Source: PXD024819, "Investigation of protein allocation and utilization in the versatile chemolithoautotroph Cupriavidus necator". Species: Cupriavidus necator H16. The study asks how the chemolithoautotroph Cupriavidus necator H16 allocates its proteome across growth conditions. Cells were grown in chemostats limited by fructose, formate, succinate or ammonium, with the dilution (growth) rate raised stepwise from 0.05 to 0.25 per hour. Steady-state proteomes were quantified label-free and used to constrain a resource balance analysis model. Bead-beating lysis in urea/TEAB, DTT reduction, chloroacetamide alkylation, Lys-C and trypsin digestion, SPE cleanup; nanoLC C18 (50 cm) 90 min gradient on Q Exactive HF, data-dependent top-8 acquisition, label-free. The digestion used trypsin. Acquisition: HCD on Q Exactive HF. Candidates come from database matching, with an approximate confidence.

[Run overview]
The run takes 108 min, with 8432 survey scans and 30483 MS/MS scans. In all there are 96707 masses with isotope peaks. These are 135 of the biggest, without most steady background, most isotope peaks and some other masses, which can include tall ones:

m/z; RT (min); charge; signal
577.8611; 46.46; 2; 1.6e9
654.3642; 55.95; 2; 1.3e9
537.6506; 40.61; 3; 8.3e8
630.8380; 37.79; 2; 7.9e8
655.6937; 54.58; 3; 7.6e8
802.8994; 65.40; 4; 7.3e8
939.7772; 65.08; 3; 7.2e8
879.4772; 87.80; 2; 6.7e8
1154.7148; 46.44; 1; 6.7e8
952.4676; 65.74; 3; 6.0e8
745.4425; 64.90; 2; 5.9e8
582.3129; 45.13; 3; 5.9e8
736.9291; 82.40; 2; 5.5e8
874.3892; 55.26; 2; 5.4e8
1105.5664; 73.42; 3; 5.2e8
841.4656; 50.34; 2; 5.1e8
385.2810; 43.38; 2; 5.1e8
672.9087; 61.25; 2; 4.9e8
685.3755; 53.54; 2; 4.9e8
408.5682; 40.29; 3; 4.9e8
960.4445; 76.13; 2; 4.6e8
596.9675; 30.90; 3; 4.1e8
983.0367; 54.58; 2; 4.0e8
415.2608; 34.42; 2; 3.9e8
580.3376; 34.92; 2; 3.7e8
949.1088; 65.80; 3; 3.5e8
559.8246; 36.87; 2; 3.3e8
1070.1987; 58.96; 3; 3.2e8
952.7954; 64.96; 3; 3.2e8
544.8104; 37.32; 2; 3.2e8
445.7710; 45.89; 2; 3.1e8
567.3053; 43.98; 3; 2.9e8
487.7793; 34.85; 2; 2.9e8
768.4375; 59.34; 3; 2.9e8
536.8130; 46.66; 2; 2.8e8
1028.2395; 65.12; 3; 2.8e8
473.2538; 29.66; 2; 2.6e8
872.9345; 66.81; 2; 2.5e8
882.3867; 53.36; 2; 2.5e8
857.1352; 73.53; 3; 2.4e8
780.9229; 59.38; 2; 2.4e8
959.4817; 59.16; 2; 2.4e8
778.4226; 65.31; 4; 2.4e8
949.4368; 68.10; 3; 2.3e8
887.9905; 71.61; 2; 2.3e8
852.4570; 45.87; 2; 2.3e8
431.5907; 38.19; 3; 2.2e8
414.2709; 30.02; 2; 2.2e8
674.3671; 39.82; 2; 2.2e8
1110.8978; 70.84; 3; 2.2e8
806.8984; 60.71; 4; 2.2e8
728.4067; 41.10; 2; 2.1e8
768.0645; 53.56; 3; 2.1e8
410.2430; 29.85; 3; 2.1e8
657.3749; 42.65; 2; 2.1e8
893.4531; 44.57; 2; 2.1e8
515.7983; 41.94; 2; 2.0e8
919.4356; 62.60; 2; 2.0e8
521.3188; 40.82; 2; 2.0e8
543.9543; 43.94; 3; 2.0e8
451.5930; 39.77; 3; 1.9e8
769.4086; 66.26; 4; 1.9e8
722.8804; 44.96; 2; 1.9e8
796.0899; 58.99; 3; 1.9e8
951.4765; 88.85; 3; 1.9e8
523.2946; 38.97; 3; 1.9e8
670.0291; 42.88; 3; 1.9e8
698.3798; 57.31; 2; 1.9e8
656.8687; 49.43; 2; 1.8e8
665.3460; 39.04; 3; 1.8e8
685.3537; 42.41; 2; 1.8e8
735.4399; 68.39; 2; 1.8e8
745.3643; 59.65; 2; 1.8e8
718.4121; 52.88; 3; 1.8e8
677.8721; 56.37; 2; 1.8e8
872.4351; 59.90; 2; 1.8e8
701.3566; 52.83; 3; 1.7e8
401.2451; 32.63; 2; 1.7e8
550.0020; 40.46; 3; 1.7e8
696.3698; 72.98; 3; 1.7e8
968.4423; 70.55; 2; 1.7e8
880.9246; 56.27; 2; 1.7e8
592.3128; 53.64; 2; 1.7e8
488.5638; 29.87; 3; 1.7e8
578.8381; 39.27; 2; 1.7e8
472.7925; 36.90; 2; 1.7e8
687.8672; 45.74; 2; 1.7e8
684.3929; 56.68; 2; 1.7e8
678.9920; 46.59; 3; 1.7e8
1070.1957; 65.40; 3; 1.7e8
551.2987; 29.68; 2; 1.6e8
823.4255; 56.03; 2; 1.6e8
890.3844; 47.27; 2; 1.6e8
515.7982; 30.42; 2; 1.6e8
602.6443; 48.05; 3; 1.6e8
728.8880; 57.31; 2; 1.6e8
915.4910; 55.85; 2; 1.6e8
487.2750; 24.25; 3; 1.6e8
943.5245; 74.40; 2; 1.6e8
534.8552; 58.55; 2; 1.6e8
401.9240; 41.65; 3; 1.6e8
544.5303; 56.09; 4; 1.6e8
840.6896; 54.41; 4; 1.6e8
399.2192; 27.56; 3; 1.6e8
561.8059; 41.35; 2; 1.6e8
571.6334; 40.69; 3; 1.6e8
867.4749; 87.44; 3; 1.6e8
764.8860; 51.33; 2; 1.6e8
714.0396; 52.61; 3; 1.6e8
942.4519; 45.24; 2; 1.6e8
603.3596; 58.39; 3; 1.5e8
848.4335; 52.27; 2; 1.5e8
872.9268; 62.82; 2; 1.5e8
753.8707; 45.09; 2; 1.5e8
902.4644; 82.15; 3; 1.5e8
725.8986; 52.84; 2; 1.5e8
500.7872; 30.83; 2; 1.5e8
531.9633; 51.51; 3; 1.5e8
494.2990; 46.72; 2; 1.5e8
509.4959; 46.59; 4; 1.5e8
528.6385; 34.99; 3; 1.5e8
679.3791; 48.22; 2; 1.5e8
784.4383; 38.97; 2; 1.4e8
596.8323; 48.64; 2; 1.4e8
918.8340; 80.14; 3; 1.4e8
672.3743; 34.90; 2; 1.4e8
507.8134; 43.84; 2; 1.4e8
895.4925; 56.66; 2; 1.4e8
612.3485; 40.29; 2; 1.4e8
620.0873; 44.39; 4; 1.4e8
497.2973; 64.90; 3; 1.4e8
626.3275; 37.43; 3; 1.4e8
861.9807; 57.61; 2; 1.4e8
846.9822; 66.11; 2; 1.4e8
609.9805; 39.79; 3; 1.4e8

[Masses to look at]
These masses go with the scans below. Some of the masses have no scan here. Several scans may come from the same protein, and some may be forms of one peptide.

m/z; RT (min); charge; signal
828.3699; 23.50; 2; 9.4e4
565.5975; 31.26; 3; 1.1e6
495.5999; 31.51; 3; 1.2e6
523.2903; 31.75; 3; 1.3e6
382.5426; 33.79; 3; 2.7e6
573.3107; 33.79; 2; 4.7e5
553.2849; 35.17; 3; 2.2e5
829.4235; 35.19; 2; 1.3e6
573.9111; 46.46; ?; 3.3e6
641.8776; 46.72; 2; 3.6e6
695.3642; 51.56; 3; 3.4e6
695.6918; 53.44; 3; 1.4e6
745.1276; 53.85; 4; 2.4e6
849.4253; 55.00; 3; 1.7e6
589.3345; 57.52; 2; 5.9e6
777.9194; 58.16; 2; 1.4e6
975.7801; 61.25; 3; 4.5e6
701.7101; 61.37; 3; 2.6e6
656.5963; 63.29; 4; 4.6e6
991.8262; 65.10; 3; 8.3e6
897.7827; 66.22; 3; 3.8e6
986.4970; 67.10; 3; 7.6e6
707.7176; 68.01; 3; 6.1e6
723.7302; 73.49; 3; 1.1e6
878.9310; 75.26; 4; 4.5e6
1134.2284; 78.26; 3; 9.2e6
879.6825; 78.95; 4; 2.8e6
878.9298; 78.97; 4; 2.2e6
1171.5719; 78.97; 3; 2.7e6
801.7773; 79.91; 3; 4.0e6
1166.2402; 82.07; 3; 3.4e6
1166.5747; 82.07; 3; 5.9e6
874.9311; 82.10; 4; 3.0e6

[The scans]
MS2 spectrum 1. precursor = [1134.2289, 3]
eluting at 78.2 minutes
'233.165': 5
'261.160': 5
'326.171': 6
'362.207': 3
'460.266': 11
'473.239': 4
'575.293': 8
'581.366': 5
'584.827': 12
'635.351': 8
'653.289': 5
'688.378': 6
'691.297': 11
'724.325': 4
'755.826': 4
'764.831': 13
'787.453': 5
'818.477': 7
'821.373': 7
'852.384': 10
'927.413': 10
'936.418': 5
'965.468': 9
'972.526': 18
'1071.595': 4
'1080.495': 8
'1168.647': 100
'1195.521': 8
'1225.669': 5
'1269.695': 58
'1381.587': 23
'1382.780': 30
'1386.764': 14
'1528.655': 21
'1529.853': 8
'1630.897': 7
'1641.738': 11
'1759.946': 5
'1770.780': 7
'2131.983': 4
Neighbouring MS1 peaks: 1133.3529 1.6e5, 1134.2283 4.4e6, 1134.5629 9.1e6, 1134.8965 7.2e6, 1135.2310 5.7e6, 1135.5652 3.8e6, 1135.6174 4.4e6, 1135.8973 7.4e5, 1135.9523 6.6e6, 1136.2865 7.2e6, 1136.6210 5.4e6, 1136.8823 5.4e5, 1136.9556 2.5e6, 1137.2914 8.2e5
Leading candidate: DLTHGEAQLDDGEFIETFITPVGQVIDWVR
Reliability: 50%
Also possible: DLTHGEAQLDDGEFLETFITPVGQVIDWVR (50%)
Source protein: GDP-mannose pyrophosphatase (H16_A1065, Q0KCR5)
Interpreted peaks, taking the likeliest candidate:
233.17  int FI-CO
261.16  int FI
362.21  int TFI
460.27  y3
575.29  y4
584.83  y10(2+)
635.35  y11(2+)
653.29  b6
688.38  y5
691.30  b13(2+)
724.33  b7
755.83  b14-H2O(2+)
764.83  b14(2+)
787.45  y6
821.37  b15(2+)
852.38  b8
927.41  b17-H2O(2+)
936.42  b17(2+)
965.47  b9
972.53  y8
1071.60  y9
1080.50  b10
1168.65  y10
1195.52  b11
1269.70  y11
1381.59  b13
1382.78  y12
1528.66  b14
1529.85  y13
1630.90  y14
1641.74  b15
1759.95  y15
1770.78  b16
2131.98  b19

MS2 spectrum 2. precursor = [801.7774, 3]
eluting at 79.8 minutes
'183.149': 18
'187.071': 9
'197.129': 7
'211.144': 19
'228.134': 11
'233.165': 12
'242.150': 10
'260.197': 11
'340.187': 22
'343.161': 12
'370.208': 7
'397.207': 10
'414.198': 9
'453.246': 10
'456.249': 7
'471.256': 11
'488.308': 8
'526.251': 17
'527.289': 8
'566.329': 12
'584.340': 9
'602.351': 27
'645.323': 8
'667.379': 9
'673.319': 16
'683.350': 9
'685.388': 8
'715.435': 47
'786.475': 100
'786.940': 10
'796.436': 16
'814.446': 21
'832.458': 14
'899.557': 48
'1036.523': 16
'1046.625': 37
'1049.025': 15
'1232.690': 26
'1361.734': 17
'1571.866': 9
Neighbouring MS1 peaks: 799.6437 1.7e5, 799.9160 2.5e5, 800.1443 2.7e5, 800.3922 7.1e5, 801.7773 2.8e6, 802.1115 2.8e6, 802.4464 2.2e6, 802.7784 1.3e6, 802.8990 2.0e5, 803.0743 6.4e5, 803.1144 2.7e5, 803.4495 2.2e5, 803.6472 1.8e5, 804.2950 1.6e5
Leading candidate: AAVQTITFPLEGEFIALNDLLK
Reliability: 99%
Also possible: nothing close
Source protein: RNA-binding S4 domain-containing protein (H16_A2785, Q0K807)
Interpreted peaks:
183.15  int PL-CO
187.07  int EG
211.14  int PL
228.13  int VQ
242.15  b3
260.20  y2
340.19  int PLE
343.16  int LND
370.21  b4
397.21  int PLEG
414.20  int ALND
453.25  b5-H2O
456.25  int LNDL
471.26  b5
488.31  y4
526.25  int PLEGE
566.33  b6-H2O
584.34  b6
602.35  y5
667.38  b7-H2O
673.32  int PLEGEF
685.39  b7
715.44  y6
786.48  y7
814.45  b8-H2O
832.46  b8
899.56  y8
1046.63  y9
1232.69  y11
1361.73  y12
1571.87  y14

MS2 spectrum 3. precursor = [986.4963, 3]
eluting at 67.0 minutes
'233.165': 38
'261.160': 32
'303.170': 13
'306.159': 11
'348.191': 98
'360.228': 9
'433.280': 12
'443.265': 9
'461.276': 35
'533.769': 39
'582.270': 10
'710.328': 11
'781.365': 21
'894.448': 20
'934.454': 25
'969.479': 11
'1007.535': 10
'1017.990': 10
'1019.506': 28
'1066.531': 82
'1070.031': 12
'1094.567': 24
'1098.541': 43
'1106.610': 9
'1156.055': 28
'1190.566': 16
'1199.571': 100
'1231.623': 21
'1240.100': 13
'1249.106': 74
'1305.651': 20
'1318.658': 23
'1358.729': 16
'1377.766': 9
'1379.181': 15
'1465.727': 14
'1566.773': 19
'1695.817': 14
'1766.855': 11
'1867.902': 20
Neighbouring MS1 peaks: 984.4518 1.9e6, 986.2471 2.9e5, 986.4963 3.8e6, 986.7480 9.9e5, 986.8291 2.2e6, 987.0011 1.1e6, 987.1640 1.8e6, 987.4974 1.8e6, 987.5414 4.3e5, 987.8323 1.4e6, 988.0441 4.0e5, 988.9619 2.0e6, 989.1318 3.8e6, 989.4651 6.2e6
Leading candidate: TVFIVSDGTGITAETFSHSILAQFEMR
Reliability: 99%
Also possible: nothing close
Source protein: Putative phosphoenolpyruvate synthase regulatory protein (BJN34_10400, A0A1U9UNR4)
Interpreted peaks:
233.17  int FI-CO
261.16  int FI
306.16  y2
348.19  b3
360.23  int VFI
433.28  a4
443.27  b4-H2O
461.28  b4
582.27  y4
710.33  y5
781.37  y6
894.45  y7
934.45  y16(2+)
1007.54  y8
1019.51  y18(2+)
1070.03  y19(2+)
1094.57  y9
1098.54  y20(2+)
1156.06  y21(2+)
1190.57  y22-H2O(2+)
1199.57  y22(2+)
1231.62  y10
1240.10  y23-H2O(2+)
1249.11  y23(2+)
1305.65  y24(2+)
1318.66  y11
1379.18  y25(2+)
1465.73  y12
1566.77  y13
1695.82  y14
1766.86  y15
1867.90  y16

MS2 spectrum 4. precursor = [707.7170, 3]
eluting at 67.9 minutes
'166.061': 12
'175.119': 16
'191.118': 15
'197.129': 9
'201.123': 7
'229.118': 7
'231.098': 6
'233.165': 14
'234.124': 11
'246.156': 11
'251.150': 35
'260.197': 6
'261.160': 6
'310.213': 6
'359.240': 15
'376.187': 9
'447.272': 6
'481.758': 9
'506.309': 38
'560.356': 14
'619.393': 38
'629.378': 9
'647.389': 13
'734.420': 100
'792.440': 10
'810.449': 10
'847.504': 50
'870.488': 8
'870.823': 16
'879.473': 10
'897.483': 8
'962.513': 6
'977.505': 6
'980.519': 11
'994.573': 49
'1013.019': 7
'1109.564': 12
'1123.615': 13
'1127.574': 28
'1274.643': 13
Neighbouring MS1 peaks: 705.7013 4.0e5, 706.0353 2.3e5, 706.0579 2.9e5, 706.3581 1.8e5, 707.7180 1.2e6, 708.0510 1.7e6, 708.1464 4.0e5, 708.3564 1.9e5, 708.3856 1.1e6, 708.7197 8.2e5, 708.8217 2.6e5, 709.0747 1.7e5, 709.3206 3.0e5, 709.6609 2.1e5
Leading candidate: IHPVISYSTEFIDIFLAR
Reliability: 99%
Also possible: nothing close
Source protein: GDP-mannose pyrophosphatase (H16_A1065, Q0KCR5)
Interpreted peaks:
175.12  y1
197.13  int PV
201.12  int IS
229.12  int ID
231.10  int TE
233.17  int FI-CO
246.16  y2
251.15  b2
261.16  int FI
310.21  int PVI
359.24  y3
376.19  int FID
447.27  b4
506.31  y4
560.36  b5
619.39  y5
629.38  b6-H2O
647.39  b6
734.42  y6
792.44  b7-H2O
810.45  b7
847.50  y7
879.47  b8-H2O
897.48  b8
980.52  b9-H2O
994.57  y8
1109.56  b10-H2O
1123.62  y9
1127.57  b10
1274.64  b11

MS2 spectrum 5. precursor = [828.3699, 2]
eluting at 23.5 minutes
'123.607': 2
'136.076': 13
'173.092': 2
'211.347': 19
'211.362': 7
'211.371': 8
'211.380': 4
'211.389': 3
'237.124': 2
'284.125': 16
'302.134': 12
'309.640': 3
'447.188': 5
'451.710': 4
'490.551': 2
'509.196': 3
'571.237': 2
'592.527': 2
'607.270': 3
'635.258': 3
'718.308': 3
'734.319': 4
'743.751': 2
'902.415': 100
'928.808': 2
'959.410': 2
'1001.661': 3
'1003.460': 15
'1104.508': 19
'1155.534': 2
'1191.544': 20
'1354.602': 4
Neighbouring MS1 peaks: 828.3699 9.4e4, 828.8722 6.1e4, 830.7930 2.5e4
Leading candidate: EATYSTTPAGAEAC[Carbamidomethyl]AR
Reliability: 90%
Also possible: nothing close
Source protein: Predicted transcription regulator, contains HTH domain (MarR family) (H16_A1510, Q0KBH9)
Interpreted peaks:
136.08  Y immonium
173.09  a2
284.13  b3-H2O
302.13  b3
447.19  b4-H2O
451.71  y9(2+)
734.32  y7
902.42  y9
1003.46  y10
1104.51  y11
1191.54  y12
1354.60  y13

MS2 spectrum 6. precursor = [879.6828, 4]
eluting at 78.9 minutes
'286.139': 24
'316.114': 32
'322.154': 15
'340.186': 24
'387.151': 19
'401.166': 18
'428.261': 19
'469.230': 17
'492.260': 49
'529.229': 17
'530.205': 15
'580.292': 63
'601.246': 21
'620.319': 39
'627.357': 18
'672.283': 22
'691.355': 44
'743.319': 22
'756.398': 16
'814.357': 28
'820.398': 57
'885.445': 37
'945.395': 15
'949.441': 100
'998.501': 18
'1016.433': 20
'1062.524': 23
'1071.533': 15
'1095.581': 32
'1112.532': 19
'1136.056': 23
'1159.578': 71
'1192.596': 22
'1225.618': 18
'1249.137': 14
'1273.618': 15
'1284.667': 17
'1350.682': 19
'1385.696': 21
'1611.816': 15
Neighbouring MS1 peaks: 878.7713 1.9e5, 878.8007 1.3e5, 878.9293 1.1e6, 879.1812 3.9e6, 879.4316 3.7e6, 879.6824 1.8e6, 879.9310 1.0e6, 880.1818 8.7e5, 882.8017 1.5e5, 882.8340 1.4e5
Leading candidate: DVADEAAAAMALIENIQREDLNPLEEAQGIM[Oxidation]R with an M+3 precursor
Reliability: 99%
Also possible: nothing close
Source protein: Chromosome partitioning protein ParB (parB4, Q0K5L9)
Interpreted peaks:
286.14  b3
316.11  int ADE
322.15  y2
340.19  int PLE
387.15  int ADEA
401.17  b4
428.26  y4-CH4SO
469.23  int PLEE
492.26  y4
530.21  b5
580.29  y10(2+)
601.25  b6
620.32  y5
627.36  y6-CH4SO
672.28  b7
691.36  y6
743.32  b8
756.40  y7-CH4SO
814.36  b9
820.40  y7
885.45  y8-CH4SO
945.40  b10
949.44  y8
1016.43  b11
1062.52  y9
1071.53  y18(2+)
1095.58  y10-CH4SO
1136.06  y19(2+)
1159.58  y10
1192.60  y20(2+)
1249.14  y21(2+)
1273.62  y11
1284.67  y22(2+)
1385.70  y24(2+)

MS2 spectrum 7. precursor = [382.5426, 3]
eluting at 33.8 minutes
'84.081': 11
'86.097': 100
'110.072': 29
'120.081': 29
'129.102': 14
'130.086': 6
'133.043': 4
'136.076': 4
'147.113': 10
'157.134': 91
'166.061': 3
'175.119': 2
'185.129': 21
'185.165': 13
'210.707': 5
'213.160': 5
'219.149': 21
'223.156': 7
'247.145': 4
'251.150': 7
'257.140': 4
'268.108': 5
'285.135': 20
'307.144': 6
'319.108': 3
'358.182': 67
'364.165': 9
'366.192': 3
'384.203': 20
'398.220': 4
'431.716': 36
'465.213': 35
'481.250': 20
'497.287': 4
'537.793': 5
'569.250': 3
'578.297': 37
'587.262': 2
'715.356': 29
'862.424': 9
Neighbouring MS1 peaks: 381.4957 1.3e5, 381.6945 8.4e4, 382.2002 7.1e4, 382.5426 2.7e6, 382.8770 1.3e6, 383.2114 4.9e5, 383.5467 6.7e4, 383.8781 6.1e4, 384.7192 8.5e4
Leading candidate: ALVFHITGC[Carbamidomethyl]K
Reliability: 99%
Also possible: nothing close
Source protein: Replication restart protein PriB (priB, Q0K9E6)
Interpreted peaks:
84.08  K-NH3 immonium
86.10  L/I immonium
110.07  H immonium
120.08  F immonium
129.10  y1-H2O
130.09  y1-NH3
133.04  C(cam) immonium
147.11  y1
157.13  a2
185.13  b2
185.17  int LV-CO
213.16  int LV
219.15  int VF-CO
223.16  int HI-CO
247.15  int VF
251.15  int HI
257.14  int FH-CO
285.14  int FH
307.14  y2
319.11  int TGC[Carbamidomethyl]
358.18  y6(2+)
364.17  y3
384.20  int VFH
398.22  int FHI
431.72  y7(2+)
465.21  y4
481.25  y8(2+)
497.29  int LVFH
537.79  y9(2+)
578.30  y5
715.36  y6
862.42  y7

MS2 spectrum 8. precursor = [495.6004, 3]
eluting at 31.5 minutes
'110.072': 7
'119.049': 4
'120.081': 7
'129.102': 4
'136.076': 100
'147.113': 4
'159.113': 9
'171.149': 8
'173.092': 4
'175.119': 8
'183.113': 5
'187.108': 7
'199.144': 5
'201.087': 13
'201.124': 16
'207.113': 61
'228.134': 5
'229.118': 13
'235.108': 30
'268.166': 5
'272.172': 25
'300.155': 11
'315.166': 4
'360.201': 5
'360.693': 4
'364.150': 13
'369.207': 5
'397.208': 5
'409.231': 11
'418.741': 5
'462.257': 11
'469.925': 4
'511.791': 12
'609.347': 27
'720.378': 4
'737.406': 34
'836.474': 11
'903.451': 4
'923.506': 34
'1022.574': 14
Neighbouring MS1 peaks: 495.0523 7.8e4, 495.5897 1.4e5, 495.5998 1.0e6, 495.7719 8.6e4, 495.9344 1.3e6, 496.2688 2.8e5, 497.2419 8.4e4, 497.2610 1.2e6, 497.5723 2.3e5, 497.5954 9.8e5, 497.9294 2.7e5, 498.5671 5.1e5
Leading candidate: YAEVVSVQLSHPR
Reliability: 99%
Also possible: nothing close
Source protein: Conserved hypothetical transmembrane protein (H16_B2538, Q0JY54)
Interpreted peaks:
110.07  H immonium
136.08  Y immonium
159.11  int VS-CO
171.15  int VV-CO
173.09  int AE-CO
175.12  y1
183.11  int LS-H2O
187.11  int VS
199.14  int VV
201.09  int AE
201.12  int LS
207.11  a2
228.13  int VQ
229.12  int EV
235.11  b2
272.17  y2
300.16  int AEV
315.17  int SVQ
360.20  y6-H2O(2+)
360.69  y6-NH3(2+)
364.15  b3
369.21  y6(2+)
409.23  y3
418.74  y7(2+)
462.26  y8(2+)
511.79  y9(2+)
609.35  y5
720.38  y6-NH3
737.41  y6
836.47  y7
923.51  y8
1022.57  y9

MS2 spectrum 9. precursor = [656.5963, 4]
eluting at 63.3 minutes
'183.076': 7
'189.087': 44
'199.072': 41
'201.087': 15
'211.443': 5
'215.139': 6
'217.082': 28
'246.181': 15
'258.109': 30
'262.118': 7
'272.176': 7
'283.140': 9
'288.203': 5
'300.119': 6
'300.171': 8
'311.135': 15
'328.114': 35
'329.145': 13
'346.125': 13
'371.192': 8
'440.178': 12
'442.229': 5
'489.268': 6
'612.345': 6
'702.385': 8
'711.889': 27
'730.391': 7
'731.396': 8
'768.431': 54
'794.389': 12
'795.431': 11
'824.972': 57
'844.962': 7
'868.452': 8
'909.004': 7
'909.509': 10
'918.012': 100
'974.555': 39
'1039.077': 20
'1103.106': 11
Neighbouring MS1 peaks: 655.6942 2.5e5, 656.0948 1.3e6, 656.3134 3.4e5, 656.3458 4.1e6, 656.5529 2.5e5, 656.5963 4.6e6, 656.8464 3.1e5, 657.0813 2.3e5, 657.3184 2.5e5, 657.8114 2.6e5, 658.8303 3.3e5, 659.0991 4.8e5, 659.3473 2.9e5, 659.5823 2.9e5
Leading candidate: no confident match

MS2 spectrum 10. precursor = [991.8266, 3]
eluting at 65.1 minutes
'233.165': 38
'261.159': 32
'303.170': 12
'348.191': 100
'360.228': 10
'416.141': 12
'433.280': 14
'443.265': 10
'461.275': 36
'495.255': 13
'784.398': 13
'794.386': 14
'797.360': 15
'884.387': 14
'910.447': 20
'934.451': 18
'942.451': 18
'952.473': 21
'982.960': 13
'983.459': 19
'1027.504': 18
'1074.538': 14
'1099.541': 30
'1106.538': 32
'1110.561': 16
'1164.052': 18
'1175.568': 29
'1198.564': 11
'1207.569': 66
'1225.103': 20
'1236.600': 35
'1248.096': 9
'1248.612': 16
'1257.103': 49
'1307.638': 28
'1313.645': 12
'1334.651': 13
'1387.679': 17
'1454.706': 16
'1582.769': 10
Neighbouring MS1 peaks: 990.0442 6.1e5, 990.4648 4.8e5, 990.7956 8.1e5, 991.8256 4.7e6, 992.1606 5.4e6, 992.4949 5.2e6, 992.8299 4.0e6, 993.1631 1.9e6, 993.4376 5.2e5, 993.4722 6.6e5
Compared with scan 3, this peptide measures about 15.99 Da heavier. Recurring here: scan 3's b3 and b4. Shifted by that mass: scan 3's y6 to 797.36, y7 to 910.45, y9 to 1110.56, y11 to 1334.65, y13 to 1582.77.
Leading candidate: TVFIVSDGTGITAETFSHSILAQFEM[Oxidation]R
Reliability: 90%
Also possible: nothing close
Source protein: Putative phosphoenolpyruvate synthase regulatory protein (BJN34_10400, A0A1U9UNR4)
Interpreted peaks:
233.17  int FI-CO
261.16  int FI
348.19  b3
360.23  int VFI
433.28  a4
443.27  b4-H2O
461.28  b4
797.36  y6
910.45  y7
942.45  y16(2+)
1027.50  y18(2+)
1074.54  y20-CH4SO(2+)
1106.54  y20(2+)
1110.56  y9
1164.05  y21(2+)
1175.57  y22-CH4SO(2+)
1198.56  y22-H2O(2+)
1207.57  y22(2+)
1225.10  y23-CH4SO(2+)
1248.10  y23-H2O(2+)
1257.10  y23(2+)
1313.65  y24(2+)
1334.65  y11
1582.77  y13

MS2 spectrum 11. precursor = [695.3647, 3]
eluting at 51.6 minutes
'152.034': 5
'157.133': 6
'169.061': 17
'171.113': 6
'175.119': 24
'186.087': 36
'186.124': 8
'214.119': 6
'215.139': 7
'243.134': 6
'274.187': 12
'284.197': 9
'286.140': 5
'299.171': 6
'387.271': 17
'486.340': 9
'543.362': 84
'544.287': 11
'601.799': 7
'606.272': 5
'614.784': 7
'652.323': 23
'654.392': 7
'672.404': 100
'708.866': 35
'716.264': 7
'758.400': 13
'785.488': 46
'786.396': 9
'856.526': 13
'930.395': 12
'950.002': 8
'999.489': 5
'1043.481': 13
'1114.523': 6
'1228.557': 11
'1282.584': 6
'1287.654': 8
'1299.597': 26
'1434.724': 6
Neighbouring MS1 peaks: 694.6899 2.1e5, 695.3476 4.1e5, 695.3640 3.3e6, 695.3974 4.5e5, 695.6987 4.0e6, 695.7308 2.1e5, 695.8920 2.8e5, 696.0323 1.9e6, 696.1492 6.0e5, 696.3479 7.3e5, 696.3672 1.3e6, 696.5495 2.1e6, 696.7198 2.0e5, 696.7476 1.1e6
Leading candidate: GQLTIHFSDNDALEGVLVR
Reliability: 99%
Also possible: nothing close
Source protein: Chromosome partitioning protein ParB (parB4, Q0K5L9)
Interpreted peaks:
169.06  b2-NH3
175.12  y1
186.09  b2
215.14  int LT
243.13  int LE
274.19  y2
286.14  int EGV
299.17  b3
387.27  y3
486.34  y4
543.36  y5
606.27  b11-NH3(2+)
614.78  b11(2+)
654.39  y6-H2O
672.40  y6
708.87  y13-H2O(2+)
785.49  y7
786.40  y14(2+)
856.53  y8
950.00  y17(2+)
999.49  b9
1228.56  b11
1287.65  y12
1299.60  b12
1434.72  y13

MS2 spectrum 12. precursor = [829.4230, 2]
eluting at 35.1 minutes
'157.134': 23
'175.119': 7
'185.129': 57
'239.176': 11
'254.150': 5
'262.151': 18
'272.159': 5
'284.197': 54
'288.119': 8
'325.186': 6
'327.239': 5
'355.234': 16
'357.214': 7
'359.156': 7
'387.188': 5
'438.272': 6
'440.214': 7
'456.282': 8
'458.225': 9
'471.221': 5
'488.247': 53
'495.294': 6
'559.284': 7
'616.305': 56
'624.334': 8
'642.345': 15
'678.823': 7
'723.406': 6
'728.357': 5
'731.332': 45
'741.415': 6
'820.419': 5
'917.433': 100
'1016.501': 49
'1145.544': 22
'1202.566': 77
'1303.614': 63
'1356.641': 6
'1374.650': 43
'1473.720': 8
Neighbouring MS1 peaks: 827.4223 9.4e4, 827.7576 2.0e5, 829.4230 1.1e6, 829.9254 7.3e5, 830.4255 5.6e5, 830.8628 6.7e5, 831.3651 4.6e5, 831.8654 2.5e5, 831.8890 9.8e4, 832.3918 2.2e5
Leading candidate: ALVATGEVSVDGAPESR
Reliability: 99%
Also possible: nothing close
Source protein: RNA-binding S4 domain-containing protein (H16_A2785, Q0K807)
Interpreted peaks:
157.13  a2
175.12  y1
185.13  b2
254.15  int VAT-H2O
262.15  y2
272.16  int VAT
284.20  b3
288.12  int TGE
327.24  a4
355.23  b4
359.16  int ATGE
387.19  int TGEV
438.27  b5-H2O
456.28  b5
471.22  y4-NH3
488.25  y4
495.29  b6-H2O
559.28  y5
616.31  y6
624.33  b7-H2O
642.35  b7
678.82  y14-H2O(2+)
723.41  b8-H2O
728.36  y15-H2O(2+)
731.33  y7
741.42  b8
820.42  precursor-H2O(2+)
917.43  y9
1016.50  y10
1145.54  y11
1202.57  y12
1303.61  y13
1356.64  y14-H2O
1374.65  y14
1473.72  y15

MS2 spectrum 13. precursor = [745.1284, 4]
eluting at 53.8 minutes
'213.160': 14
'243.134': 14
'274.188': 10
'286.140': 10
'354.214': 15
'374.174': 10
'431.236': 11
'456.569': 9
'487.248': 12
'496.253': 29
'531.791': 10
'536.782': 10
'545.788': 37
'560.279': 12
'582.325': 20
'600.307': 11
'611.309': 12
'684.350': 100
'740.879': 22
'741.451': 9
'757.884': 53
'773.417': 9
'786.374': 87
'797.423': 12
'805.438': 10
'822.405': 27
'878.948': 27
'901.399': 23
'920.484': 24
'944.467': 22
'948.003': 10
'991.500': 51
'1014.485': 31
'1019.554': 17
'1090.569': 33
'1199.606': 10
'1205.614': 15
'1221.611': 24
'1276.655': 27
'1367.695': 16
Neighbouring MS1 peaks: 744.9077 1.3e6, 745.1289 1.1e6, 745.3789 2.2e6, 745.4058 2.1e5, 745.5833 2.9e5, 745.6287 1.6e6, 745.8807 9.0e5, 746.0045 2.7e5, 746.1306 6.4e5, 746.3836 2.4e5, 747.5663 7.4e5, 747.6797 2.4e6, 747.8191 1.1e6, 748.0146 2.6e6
Leading candidate: QFRYPIGEVMLEFPAGKLDPEEGAQR
Reliability: 99%
Also possible: nothing close
Source protein: GDP-mannose pyrophosphatase (H16_A1065, Q0KCR5)
Interpreted peaks:
243.13  int LE
286.14  int GEV
354.21  int PAGK
374.17  int MLE
431.24  y4
456.57  y13(3+)
487.25  b8-H2O(2+)
496.25  b8(2+)
536.78  b9-H2O(2+)
545.79  b9(2+)
560.28  y5
582.33  int PAGKLD
600.31  y11(2+)
611.31  b10(2+)
684.35  y13(2+)
757.88  y14(2+)
786.37  y7
805.44  b6
822.41  y15(2+)
878.95  y16(2+)
901.40  y8
944.47  y17(2+)
991.50  b8
1014.49  y9
1090.57  b9
1199.61  y11
1221.61  b10
1367.70  y13

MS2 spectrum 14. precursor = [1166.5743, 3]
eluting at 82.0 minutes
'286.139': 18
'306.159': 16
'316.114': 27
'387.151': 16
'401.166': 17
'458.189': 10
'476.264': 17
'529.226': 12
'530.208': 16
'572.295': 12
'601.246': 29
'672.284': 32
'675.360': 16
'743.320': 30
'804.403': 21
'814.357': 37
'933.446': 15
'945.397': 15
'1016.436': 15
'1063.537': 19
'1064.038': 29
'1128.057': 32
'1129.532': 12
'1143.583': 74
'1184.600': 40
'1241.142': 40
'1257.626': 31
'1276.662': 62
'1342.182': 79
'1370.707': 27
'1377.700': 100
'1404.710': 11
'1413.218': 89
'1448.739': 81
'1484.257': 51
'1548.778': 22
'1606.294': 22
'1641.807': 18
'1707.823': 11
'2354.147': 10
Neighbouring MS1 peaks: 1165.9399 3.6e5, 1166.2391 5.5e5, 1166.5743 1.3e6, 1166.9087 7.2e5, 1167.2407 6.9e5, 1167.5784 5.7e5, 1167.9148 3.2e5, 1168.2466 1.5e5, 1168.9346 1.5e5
Leading candidate: DVADEAAAAMALIENIQREDLNPLEEAQGIMR with an M+1 precursor
Reliability: 99%
Also possible: nothing close
Source protein: Chromosome partitioning protein ParB (parB4, Q0K5L9)
Interpreted peaks:
286.14  b3
306.16  y2
316.11  int ADE
387.15  int ADEA
401.17  b4
458.19  int EEAQ
476.26  y4
530.21  b5
572.30  y10(2+)
601.25  b6
672.28  b7
675.36  y6
743.32  b8
804.40  y7
814.36  b9
933.45  y8
945.40  b10
1016.44  b11
1063.54  y18(2+)
1064.04  y18(2+) M+1
1128.06  y19(2+)
1143.58  y10
1184.60  y20(2+)
1241.14  y21(2+)
1257.63  y11
1276.66  y22(2+)
1342.18  y23(2+)
1370.71  y12
1377.70  y24(2+)
1404.71  y25-NH3(2+)
1413.22  y25(2+)
1448.74  y26(2+)
1484.26  y27(2+)
1548.78  y28(2+)
1606.29  y29(2+)
1641.81  y30(2+)
2354.15  b22

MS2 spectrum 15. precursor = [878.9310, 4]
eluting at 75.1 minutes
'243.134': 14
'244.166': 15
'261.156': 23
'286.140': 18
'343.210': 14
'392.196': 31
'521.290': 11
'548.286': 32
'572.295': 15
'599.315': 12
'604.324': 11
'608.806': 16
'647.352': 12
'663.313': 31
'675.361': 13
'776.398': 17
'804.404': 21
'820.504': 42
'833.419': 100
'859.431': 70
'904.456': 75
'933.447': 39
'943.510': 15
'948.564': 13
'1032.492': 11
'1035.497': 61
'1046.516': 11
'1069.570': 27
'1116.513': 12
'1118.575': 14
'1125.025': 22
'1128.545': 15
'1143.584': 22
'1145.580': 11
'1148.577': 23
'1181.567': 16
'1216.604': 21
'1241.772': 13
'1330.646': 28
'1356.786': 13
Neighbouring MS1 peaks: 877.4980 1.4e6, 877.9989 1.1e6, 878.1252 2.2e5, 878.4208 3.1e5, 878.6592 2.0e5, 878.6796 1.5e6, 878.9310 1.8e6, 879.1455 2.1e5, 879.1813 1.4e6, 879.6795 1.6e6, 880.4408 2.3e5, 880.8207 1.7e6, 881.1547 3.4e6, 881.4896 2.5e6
Leading candidate: DVADEAAAAM[Oxidation]ALIENIQREDLNPLEEAQGIMR
Reliability: 90%
Also possible: nothing close
Source protein: Chromosome partitioning protein ParB (parB4, Q0K5L9)
Interpreted peaks:
286.14  b3
572.30  y10(2+)
604.32  y5
675.36  y6
804.40  y7
933.45  y8
1128.55  b21(2+)
1143.58  y10

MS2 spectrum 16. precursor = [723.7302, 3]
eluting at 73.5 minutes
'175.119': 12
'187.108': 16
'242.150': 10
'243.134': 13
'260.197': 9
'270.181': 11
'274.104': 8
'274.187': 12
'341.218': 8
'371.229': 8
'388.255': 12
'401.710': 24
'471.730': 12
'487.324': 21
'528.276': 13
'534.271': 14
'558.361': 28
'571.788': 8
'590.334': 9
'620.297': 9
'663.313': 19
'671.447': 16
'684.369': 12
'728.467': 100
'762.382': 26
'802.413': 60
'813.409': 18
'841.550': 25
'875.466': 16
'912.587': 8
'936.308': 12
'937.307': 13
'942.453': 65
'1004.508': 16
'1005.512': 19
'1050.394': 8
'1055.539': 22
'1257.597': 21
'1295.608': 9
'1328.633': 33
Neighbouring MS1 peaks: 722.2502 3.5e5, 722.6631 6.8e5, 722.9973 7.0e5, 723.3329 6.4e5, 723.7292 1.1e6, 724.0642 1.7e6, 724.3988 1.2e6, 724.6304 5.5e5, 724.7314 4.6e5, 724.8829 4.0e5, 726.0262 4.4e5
Leading candidate: DVARLEEELSDALGLAVQIK
Reliability: 99%
Also possible: nothing close
Source protein: Chromosome partitioning protein ParB (parB4, Q0K5L9)
Interpreted peaks:
187.11  a2
242.15  int QI
243.13  int LE
260.20  y2
274.10  int SDA
341.22  int VQI
371.23  y3-NH3
388.26  y3
471.73  b8(2+)
487.32  y4
528.28  b9(2+)
558.36  y5
571.79  b10(2+)
620.30  b11-H2O(2+)
671.45  y6
684.37  b6
728.47  y7
813.41  b7
841.55  y8
912.59  y9
942.45  b8
1055.54  b9
1257.60  b11
1328.63  b12

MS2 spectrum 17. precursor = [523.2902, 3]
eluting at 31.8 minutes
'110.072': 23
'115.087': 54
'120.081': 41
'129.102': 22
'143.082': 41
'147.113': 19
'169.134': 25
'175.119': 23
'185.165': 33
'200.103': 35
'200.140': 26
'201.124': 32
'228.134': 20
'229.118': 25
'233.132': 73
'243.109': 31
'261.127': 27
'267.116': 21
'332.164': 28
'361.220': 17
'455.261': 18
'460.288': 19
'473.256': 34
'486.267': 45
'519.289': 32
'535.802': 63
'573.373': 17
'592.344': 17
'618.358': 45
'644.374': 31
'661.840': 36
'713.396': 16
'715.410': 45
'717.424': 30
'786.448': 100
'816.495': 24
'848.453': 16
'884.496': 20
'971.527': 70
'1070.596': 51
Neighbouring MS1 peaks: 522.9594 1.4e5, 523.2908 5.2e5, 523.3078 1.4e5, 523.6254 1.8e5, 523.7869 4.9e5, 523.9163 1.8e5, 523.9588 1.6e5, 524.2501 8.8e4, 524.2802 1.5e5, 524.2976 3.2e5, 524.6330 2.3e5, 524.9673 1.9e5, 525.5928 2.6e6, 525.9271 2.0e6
Leading candidate: AAGANIVSSSHLVSVR
Reliability: 99%
Also possible: nothing close
Source protein: Predicted transcription regulator, contains HTH domain (MarR family) (H16_A1510, Q0KBH9)
Interpreted peaks:
110.07  H immonium
115.09  a2
143.08  b2
175.12  y1
200.10  b3
243.11  int GAN
361.22  y3
460.29  y4
486.27  y9(2+)
535.80  y10(2+)
573.37  y5
592.34  y11(2+)
713.40  y14(2+)
884.50  y8
971.53  y9
1070.60  y10
Probably co-isolated: M[Oxidation]IAAGVDVVR/2 at m/z 523.79, with b2 261.13, b3 332.16, y6 644.37, y7 715.41, y8 786.45

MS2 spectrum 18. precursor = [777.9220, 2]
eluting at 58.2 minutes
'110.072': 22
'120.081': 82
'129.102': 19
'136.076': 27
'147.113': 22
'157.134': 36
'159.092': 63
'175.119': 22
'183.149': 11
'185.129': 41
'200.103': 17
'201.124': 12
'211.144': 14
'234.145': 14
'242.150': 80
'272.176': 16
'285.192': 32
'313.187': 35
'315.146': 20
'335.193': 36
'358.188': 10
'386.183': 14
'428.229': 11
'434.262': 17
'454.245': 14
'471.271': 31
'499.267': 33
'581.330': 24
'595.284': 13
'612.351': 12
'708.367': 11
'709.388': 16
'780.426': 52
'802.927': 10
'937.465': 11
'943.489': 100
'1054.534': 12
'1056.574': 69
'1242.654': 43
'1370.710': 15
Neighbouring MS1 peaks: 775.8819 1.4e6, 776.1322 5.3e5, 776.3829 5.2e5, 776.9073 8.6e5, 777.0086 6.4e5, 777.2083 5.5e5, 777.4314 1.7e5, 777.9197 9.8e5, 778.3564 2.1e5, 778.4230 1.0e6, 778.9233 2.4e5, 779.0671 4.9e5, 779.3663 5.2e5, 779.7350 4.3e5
Leading candidate: LAGAWLYAQFVTSK
Reliability: 99%
Also possible: nothing close
Source protein: ABC-type sugar transporter, periplasmic component (H16_A2498, Q0K8T5)
Interpreted peaks:
120.08  F immonium
129.10  y1-H2O
136.08  Y immonium
147.11  y1
157.13  a2
159.09  W immonium
185.13  b2
200.10  int AQ
201.12  int VT
234.15  y2
242.15  b3
285.19  a4
313.19  b4
315.15  int GAW
335.19  y3
386.18  int AGAW
428.23  int GAWL
434.26  y4
471.27  a5
499.27  b5
581.33  y5
612.35  b6
709.39  y6
780.43  y7
943.49  y8
1056.57  y9
1242.65  y10
1370.71  y12

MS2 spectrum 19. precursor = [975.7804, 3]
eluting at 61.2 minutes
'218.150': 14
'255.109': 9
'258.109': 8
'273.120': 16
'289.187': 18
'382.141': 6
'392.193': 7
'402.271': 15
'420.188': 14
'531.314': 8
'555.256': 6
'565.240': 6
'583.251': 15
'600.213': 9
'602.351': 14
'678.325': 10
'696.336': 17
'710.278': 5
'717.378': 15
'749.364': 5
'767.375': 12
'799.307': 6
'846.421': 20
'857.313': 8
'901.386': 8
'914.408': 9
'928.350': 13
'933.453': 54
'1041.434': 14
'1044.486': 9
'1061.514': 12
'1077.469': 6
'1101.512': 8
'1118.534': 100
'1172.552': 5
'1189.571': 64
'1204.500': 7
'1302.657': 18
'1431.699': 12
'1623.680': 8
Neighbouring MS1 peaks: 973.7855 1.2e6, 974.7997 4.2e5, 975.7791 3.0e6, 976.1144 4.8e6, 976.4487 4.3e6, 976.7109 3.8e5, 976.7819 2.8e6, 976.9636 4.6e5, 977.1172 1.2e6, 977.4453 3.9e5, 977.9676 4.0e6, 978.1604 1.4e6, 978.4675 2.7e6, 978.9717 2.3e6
Leading candidate: not identified

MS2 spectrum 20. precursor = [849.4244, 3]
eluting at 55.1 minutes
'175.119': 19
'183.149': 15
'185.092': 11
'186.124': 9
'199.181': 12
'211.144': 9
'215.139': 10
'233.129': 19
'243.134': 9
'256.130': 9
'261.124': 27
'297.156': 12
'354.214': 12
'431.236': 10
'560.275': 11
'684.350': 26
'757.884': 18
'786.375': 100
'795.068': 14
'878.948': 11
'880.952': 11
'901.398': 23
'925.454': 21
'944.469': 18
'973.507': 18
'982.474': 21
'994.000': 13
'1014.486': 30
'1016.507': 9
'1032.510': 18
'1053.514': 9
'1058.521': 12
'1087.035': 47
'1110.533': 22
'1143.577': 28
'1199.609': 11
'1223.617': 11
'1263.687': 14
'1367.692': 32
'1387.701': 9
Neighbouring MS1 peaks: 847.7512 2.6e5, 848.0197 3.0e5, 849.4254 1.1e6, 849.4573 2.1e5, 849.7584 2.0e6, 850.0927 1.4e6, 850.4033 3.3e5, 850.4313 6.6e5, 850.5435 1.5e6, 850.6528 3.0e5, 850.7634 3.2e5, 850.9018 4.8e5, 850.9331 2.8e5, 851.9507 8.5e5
Compared with scan 13, this peptide measures about 431.23 Da lighter. The peaks in common include that scan's y8, y9, y11, y13, y13(2+), y14(2+), y16(2+) and y17(2+). Shifted by that mass: that scan's b8 to 560.28 (b5 here).
Leading candidate: YPIGEVMLEFPAGKLDPEEGAQR
Reliability: 99%
Also possible: nothing close
Source protein: GDP-mannose pyrophosphatase (H16_A1065, Q0KCR5)
Interpreted peaks:
175.12  y1
183.15  int PI-CO
186.12  int GK
211.14  int PI
215.14  int LE-CO
233.13  a2
243.13  int LE
261.12  b2
354.21  int PAGK
560.28  b5
684.35  y13(2+)
757.88  y14(2+)
786.38  y7
795.07  y22(3+)
878.95  y16(2+)
880.95  b16(2+)
901.40  y8
944.47  y17(2+)
994.00  b18(2+)
1014.49  y9
1032.51  b9
1058.52  b19(2+)
1087.04  b20(2+)
1143.58  y21(2+)
1199.61  y11
1367.69  y13

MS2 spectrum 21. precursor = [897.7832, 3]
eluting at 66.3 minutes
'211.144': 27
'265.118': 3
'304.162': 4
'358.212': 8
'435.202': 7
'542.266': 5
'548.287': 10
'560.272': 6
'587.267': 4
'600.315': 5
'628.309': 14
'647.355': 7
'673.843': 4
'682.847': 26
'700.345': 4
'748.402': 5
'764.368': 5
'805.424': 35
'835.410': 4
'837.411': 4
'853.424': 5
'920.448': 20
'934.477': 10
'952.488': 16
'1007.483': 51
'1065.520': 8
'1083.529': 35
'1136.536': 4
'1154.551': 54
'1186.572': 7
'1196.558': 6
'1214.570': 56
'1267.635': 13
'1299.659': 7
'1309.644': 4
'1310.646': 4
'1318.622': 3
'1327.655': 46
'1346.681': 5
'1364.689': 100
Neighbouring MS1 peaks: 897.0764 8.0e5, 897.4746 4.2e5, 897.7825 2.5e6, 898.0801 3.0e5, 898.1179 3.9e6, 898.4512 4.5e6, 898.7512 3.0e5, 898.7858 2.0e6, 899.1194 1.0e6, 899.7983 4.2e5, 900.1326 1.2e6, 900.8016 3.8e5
Leading candidate: EYVVHPGAVMMIPLFSDGTVLMER
Reliability: 99%
Also possible: nothing close
Source protein: GDP-mannose pyrophosphatase (H16_A1065, Q0KCR5)
Interpreted peaks:
211.14  int IP
265.12  a2
304.16  y2
358.21  int PLF
435.20  y3
542.27  b10(2+)
548.29  y4
560.27  int PLFSD
587.27  int PGAVMM
600.32  a5
628.31  b5
647.36  y5
673.84  y12-H2O(2+)
682.85  y12(2+)
748.40  y6
764.37  b7-H2O
805.42  y7
835.41  b8-H2O
853.42  b8
920.45  y8
934.48  b9-H2O
952.49  b9
1007.48  y9
1065.52  b10-H2O
1083.53  b10
1136.54  y10-H2O
1154.55  y10
1186.57  a11
1196.56  b11-H2O
1214.57  b11
1267.64  y11
1299.66  a12
1309.64  b12-H2O
1310.65  b12-H2O M+1
1327.66  b12
1346.68  y12-H2O
1364.69  y12

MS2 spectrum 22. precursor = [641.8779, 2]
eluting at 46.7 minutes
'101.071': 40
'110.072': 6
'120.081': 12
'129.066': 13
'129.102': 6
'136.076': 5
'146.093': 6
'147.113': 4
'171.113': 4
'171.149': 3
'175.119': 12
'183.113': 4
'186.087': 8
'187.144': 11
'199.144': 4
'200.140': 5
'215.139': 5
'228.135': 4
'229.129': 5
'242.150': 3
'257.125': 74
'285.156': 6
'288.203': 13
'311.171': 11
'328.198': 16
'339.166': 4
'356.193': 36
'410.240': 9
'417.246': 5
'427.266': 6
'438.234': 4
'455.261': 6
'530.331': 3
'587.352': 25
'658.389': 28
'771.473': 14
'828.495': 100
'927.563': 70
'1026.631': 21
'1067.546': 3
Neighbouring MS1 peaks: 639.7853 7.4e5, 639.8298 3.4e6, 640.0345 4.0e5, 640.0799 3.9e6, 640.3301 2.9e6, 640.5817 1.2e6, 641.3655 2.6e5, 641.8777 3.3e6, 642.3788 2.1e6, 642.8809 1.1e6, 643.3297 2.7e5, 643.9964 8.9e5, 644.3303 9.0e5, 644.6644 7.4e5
Leading candidate: AGQVVGLAGIEIR
Reliability: 99%
Also possible: nothing close
Source protein: RNA-binding S4 domain-containing protein (H16_A2785, Q0K807)
Interpreted peaks:
101.07  a2
129.07  b2
171.11  int GL
171.15  int VV-CO
175.12  y1
186.09  int GQ
199.14  int VV
200.14  int QV-CO
228.14  int QV
229.13  a3
242.15  int GLA
257.13  b3
285.16  int GQV
288.20  y2
328.20  a4
339.17  b4-NH3
356.19  b4
417.25  y3
427.27  a5
438.23  b5-NH3
455.26  b5
530.33  y4
587.35  y5
658.39  y6
771.47  y7
828.50  y8
927.56  y9
1026.63  y10

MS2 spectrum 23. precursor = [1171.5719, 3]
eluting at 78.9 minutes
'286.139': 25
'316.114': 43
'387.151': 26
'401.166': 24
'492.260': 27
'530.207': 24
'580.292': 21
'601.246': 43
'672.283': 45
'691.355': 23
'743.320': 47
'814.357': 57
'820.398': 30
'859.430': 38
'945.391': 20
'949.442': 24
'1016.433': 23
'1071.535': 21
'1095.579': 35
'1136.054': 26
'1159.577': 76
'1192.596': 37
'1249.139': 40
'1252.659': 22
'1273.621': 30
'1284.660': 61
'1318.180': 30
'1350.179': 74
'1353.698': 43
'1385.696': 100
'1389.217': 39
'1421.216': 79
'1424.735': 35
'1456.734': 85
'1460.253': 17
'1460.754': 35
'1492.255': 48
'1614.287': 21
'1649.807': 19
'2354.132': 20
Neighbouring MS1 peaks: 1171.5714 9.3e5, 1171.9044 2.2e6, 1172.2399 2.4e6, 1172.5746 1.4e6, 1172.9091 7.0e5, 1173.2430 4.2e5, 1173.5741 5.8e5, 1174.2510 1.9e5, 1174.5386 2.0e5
Leading candidate: DVADEAAAAMALIENIQREDLNPLEEAQGIM[Oxidation]R
Reliability: 99%
Also possible: nothing close
Source protein: Chromosome partitioning protein ParB (parB4, Q0K5L9)
Interpreted peaks:
286.14  b3
316.11  int ADE
387.15  int ADEA
401.17  b4
492.26  y4
530.21  b5
580.29  y10(2+)
601.25  b6
672.28  b7
691.36  y6
743.32  b8
814.36  b9
820.40  y7
945.39  b10
949.44  y8
1016.43  b11
1071.54  y18(2+)
1095.58  y10-CH4SO
1136.05  y19(2+)
1159.58  y10
1192.60  y20(2+)
1249.14  y21(2+)
1252.66  y22-CH4SO(2+)
1273.62  y11
1284.66  y22(2+)
1318.18  y23-CH4SO(2+)
1350.18  y23(2+)
1353.70  y24-CH4SO(2+)
1385.70  y24(2+)
1389.22  y25-CH4SO(2+)
1421.22  y25(2+)
1424.74  y26-CH4SO(2+)
1456.73  y26(2+)
1460.25  y27-CH4SO(2+)
1460.75  y27-CH4SO(2+) M+1
1492.26  y27(2+)
1614.29  y29(2+)
1649.81  y30(2+)
2354.13  b22

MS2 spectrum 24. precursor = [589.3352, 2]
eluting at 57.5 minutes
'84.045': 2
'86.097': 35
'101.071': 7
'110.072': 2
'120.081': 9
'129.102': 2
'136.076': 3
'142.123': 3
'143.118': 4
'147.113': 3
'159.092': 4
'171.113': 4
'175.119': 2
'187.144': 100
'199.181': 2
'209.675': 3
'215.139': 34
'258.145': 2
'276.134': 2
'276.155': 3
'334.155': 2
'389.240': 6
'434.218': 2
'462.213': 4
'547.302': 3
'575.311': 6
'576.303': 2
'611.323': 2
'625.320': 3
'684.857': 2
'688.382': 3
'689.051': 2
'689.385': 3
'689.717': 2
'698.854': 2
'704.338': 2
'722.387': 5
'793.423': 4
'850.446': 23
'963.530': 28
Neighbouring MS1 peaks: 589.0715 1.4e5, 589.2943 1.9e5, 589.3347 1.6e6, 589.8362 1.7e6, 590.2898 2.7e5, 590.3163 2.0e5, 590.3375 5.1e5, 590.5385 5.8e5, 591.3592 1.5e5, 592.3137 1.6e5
Leading candidate: TIIGAFWLEK
Reliability: 99%
Also possible: nothing close
Source protein: GDP-mannose pyrophosphatase (H16_A1065, Q0KCR5)
Interpreted peaks:
84.05  E-H2O immonium
86.10  L/I immonium
120.08  F immonium
129.10  y1-H2O
143.12  int IG-CO
147.11  y1
159.09  W immonium
171.11  int IG
187.14  a2
215.14  b2
258.15  y2-H2O
276.13  int GAF
276.16  y2
334.16  int FW
389.24  y3
462.21  int GAFW
722.39  y5
793.42  y6
850.45  y7
963.53  y8

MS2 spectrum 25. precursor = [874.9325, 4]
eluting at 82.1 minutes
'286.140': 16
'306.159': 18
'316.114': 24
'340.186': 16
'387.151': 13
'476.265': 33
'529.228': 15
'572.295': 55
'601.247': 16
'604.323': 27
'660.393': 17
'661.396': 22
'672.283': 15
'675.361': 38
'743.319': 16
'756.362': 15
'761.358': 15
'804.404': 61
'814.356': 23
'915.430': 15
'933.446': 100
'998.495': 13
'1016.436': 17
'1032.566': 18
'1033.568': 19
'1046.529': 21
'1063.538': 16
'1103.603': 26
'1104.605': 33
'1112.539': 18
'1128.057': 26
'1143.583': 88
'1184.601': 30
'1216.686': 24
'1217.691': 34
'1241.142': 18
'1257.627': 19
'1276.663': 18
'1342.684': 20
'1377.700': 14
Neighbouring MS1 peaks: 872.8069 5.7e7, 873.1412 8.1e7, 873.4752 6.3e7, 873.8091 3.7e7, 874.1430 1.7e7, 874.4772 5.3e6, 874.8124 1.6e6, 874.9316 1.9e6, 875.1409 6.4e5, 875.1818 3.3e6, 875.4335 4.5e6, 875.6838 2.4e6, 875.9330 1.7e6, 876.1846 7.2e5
Against scan 23, the neutral mass is about 15.99 Da lighter. Shared peaks include that scan's b3, b6, b7, b8, b9 and b11. Shifted by that mass: that scan's y4 to 476.27, y6 to 675.36, y7 to 804.40, y8 to 933.45, y10 to 1143.58.
Leading candidate: DVADEAAAAMALIENIQREDLNPLEEAQGIMR
Reliability: 99%
Also possible: nothing close
Source protein: Chromosome partitioning protein ParB (parB4, Q0K5L9)
Interpreted peaks:
286.14  b3
306.16  y2
316.11  int ADE
340.19  int PLE
387.15  int ADEA
476.27  y4
572.30  y10(2+)
601.25  b6
604.32  y5
672.28  b7
675.36  y6
743.32  b8
804.40  y7
814.36  b9
915.43  y8-H2O
933.45  y8
1016.44  b11
1046.53  y9
1063.54  y18(2+)
1128.06  y19(2+)
1143.58  y10
1184.60  y20(2+)
1241.14  y21(2+)
1257.63  y11
1276.66  y22(2+)
1377.70  y24(2+)

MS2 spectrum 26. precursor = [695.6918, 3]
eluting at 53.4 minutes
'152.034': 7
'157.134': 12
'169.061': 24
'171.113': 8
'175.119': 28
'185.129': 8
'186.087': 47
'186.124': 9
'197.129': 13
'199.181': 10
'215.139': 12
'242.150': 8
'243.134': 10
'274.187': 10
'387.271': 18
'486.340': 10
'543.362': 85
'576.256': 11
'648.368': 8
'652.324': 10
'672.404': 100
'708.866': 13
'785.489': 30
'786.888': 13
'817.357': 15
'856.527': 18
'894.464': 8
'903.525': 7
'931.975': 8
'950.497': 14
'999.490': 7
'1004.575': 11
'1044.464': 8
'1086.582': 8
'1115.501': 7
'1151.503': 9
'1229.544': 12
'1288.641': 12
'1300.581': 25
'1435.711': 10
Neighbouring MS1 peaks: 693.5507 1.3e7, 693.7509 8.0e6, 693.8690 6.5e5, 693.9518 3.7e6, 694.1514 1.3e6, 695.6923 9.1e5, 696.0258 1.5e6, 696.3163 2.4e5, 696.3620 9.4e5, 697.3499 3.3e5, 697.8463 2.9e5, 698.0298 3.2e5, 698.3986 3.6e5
Compared with scan 11, the neutral mass is about 0.98 Da heavier. Shared peaks include that scan's y1, y2, y3, y4, y5, y6, y7 and y8. Shifted by that mass, divided by the ion's charge: that scan's b11 to 1229.54, b12 to 1300.58, y12 to 1288.64, y13 to 1435.71, y14(2+) to 786.89.
Leading candidate: GQLTIHFSDN[Deamidated]DALEGVLVR
Reliability: 95%
Also possible: nothing close
Source protein: Chromosome partitioning protein ParB (parB4, Q0K5L9)
Interpreted peaks:
157.13  int AL-CO
169.06  b2-NH3
175.12  y1
185.13  int AL
186.09  b2
197.13  int LT-H2O
215.14  int LT
242.15  int QL
243.13  int LE
274.19  y2
387.27  y3
486.34  y4
543.36  y5
672.40  y6
785.49  y7
786.89  y14(2+)
856.53  y8
950.50  y17(2+)
999.49  b9
1086.58  y10
1229.54  b11
1288.64  y12
1300.58  b12
1435.71  y13

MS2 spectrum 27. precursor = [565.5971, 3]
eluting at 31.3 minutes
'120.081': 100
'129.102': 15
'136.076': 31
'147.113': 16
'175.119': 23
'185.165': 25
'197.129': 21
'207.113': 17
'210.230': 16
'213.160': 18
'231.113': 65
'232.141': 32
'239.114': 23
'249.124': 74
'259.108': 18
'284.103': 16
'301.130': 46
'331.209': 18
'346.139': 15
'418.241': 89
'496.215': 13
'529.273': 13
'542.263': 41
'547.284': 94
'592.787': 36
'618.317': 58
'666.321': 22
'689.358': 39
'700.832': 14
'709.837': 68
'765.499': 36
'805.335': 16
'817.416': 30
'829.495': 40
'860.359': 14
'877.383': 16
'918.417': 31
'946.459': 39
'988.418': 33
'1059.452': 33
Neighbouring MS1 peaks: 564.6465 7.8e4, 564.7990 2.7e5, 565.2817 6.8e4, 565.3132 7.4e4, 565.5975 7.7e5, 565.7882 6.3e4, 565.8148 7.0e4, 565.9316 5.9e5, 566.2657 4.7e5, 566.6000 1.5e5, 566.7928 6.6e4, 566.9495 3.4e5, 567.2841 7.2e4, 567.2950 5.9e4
Leading candidate: EFSFTHEQAAESVGR
Reliability: 99%
Also possible: nothing close
Source protein: Chromosome partitioning protein ParB (parB4, Q0K5L9)
Interpreted peaks:
120.08  F immonium
175.12  y1
232.14  y2
239.11  int TH
249.12  a2
259.11  b2-H2O
331.21  y3
346.14  b3-H2O
418.24  y4
496.22  int THEQ
529.27  y5-H2O
542.26  y10(2+)
547.28  y5
592.79  y11(2+)
618.32  y6
666.32  y12(2+)
689.36  y7
700.83  y13-H2O(2+)
709.84  y13(2+)
817.42  y8
860.36  b7-H2O
946.46  y9
988.42  b8-H2O
1059.45  b9-H2O

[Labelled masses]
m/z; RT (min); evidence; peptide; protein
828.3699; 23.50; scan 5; EATYSTTPAGAEAC[Carbamidomethyl]AR; Predicted transcription regulator, contains HTH domain (MarR family) (Q0KBH9)
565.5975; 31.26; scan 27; EFSFTHEQAAESVGR; parB4
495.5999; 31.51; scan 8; YAEVVSVQLSHPR; Conserved hypothetical transmembrane protein (Q0JY54)
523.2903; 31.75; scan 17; AAGANIVSSSHLVSVR; Predicted transcription regulator, contains HTH domain (MarR family) (Q0KBH9)
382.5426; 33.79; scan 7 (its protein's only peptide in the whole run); ALVFHITGC[Carbamidomethyl]K; priB (rests on one peptide)
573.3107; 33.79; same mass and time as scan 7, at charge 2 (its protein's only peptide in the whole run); ALVFHITGC[Carbamidomethyl]K; priB (rests on one peptide)
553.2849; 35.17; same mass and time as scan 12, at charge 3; ALVATGEVSVDGAPESR; RNA-binding S4 domain-containing protein (Q0K807)
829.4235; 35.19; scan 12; ALVATGEVSVDGAPESR; RNA-binding S4 domain-containing protein (Q0K807)
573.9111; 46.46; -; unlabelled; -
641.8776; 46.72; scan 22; AGQVVGLAGIEIR; RNA-binding S4 domain-containing protein (Q0K807)
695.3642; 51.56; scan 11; GQLTIHFSDNDALEGVLVR; parB4
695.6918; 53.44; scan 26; GQLTIHFSDN[Deamidated]DALEGVLVR; parB4
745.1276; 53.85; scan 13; QFRYPIGEVMLEFPAGKLDPEEGAQR; GDP-mannose pyrophosphatase (Q0KCR5)
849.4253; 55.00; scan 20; YPIGEVMLEFPAGKLDPEEGAQR; GDP-mannose pyrophosphatase (Q0KCR5)
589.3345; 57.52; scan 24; TIIGAFWLEK; GDP-mannose pyrophosphatase (Q0KCR5)
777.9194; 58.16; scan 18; LAGAWLYAQFVTSK; ABC-type sugar transporter, periplasmic component (Q0K8T5)
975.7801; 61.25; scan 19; unlabelled; -
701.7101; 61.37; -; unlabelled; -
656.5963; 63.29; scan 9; unlabelled; -
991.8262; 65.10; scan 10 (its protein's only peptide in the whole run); TVFIVSDGTGITAETFSHSILAQFEM[Oxidation]R; Putative phosphoenolpyruvate synthase regulatory protein (A0A1U9UNR4) (rests on one peptide)
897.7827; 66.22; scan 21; EYVVHPGAVMMIPLFSDGTVLMER; GDP-mannose pyrophosphatase (Q0KCR5)
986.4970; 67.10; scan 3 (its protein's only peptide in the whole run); TVFIVSDGTGITAETFSHSILAQFEMR; Putative phosphoenolpyruvate synthase regulatory protein (A0A1U9UNR4) (rests on one peptide)
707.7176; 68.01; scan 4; IHPVISYSTEFIDIFLAR; GDP-mannose pyrophosphatase (Q0KCR5)
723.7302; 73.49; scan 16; DVARLEEELSDALGLAVQIK; parB4
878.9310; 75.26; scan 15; DVADEAAAAM[Oxidation]ALIENIQREDLNPLEEAQGIMR; parB4
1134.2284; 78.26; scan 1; DLTHGEAQLDDGEFIETFITPVGQVIDWVR (I or L uncertain); GDP-mannose pyrophosphatase (Q0KCR5)
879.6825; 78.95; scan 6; DVADEAAAAMALIENIQREDLNPLEEAQGIM[Oxidation]R with an M+3 precursor; parB4
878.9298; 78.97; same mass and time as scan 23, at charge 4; DVADEAAAAMALIENIQREDLNPLEEAQGIM[Oxidation]R; parB4
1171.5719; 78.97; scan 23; DVADEAAAAMALIENIQREDLNPLEEAQGIM[Oxidation]R; parB4
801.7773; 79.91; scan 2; AAVQTITFPLEGEFIALNDLLK; RNA-binding S4 domain-containing protein (Q0K807)
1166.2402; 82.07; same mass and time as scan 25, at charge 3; DVADEAAAAMALIENIQREDLNPLEEAQGIMR; parB4
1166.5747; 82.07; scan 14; DVADEAAAAMALIENIQREDLNPLEEAQGIMR with an M+1 precursor; parB4
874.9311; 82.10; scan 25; DVADEAAAAMALIENIQREDLNPLEEAQGIMR; parB4

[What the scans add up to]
- Scans 1, 4, 13, 20, 21 and 24: 6 peptides of GDP-mannose pyrophosphatase (H16_A1065, Q0KCR5). These scans cover residues 56-105, 128-175 and 184-193 of its 211 residues.
- Scans 2, 12 and 22: 3 peptides of RNA-binding S4 domain-containing protein (H16_A2785, Q0K807). These scans cover residues 7-28, 41-57 and 64-76 of its 80 residues.
- Scans 5 and 17: 2 peptides of Predicted transcription regulator, contains HTH domain (MarR family) (H16_A1510, Q0KBH9). These scans cover residues 34-49 and 139-154 of its 201 residues.
- Scans 6, 11, 14, 15, 16, 23, 25, 26 and 27: 4 peptides of Chromosome partitioning protein ParB (parB4, Q0K5L9). These scans cover residues 110-141, 145-159, 245-264 and 271-289 of its 300 residues.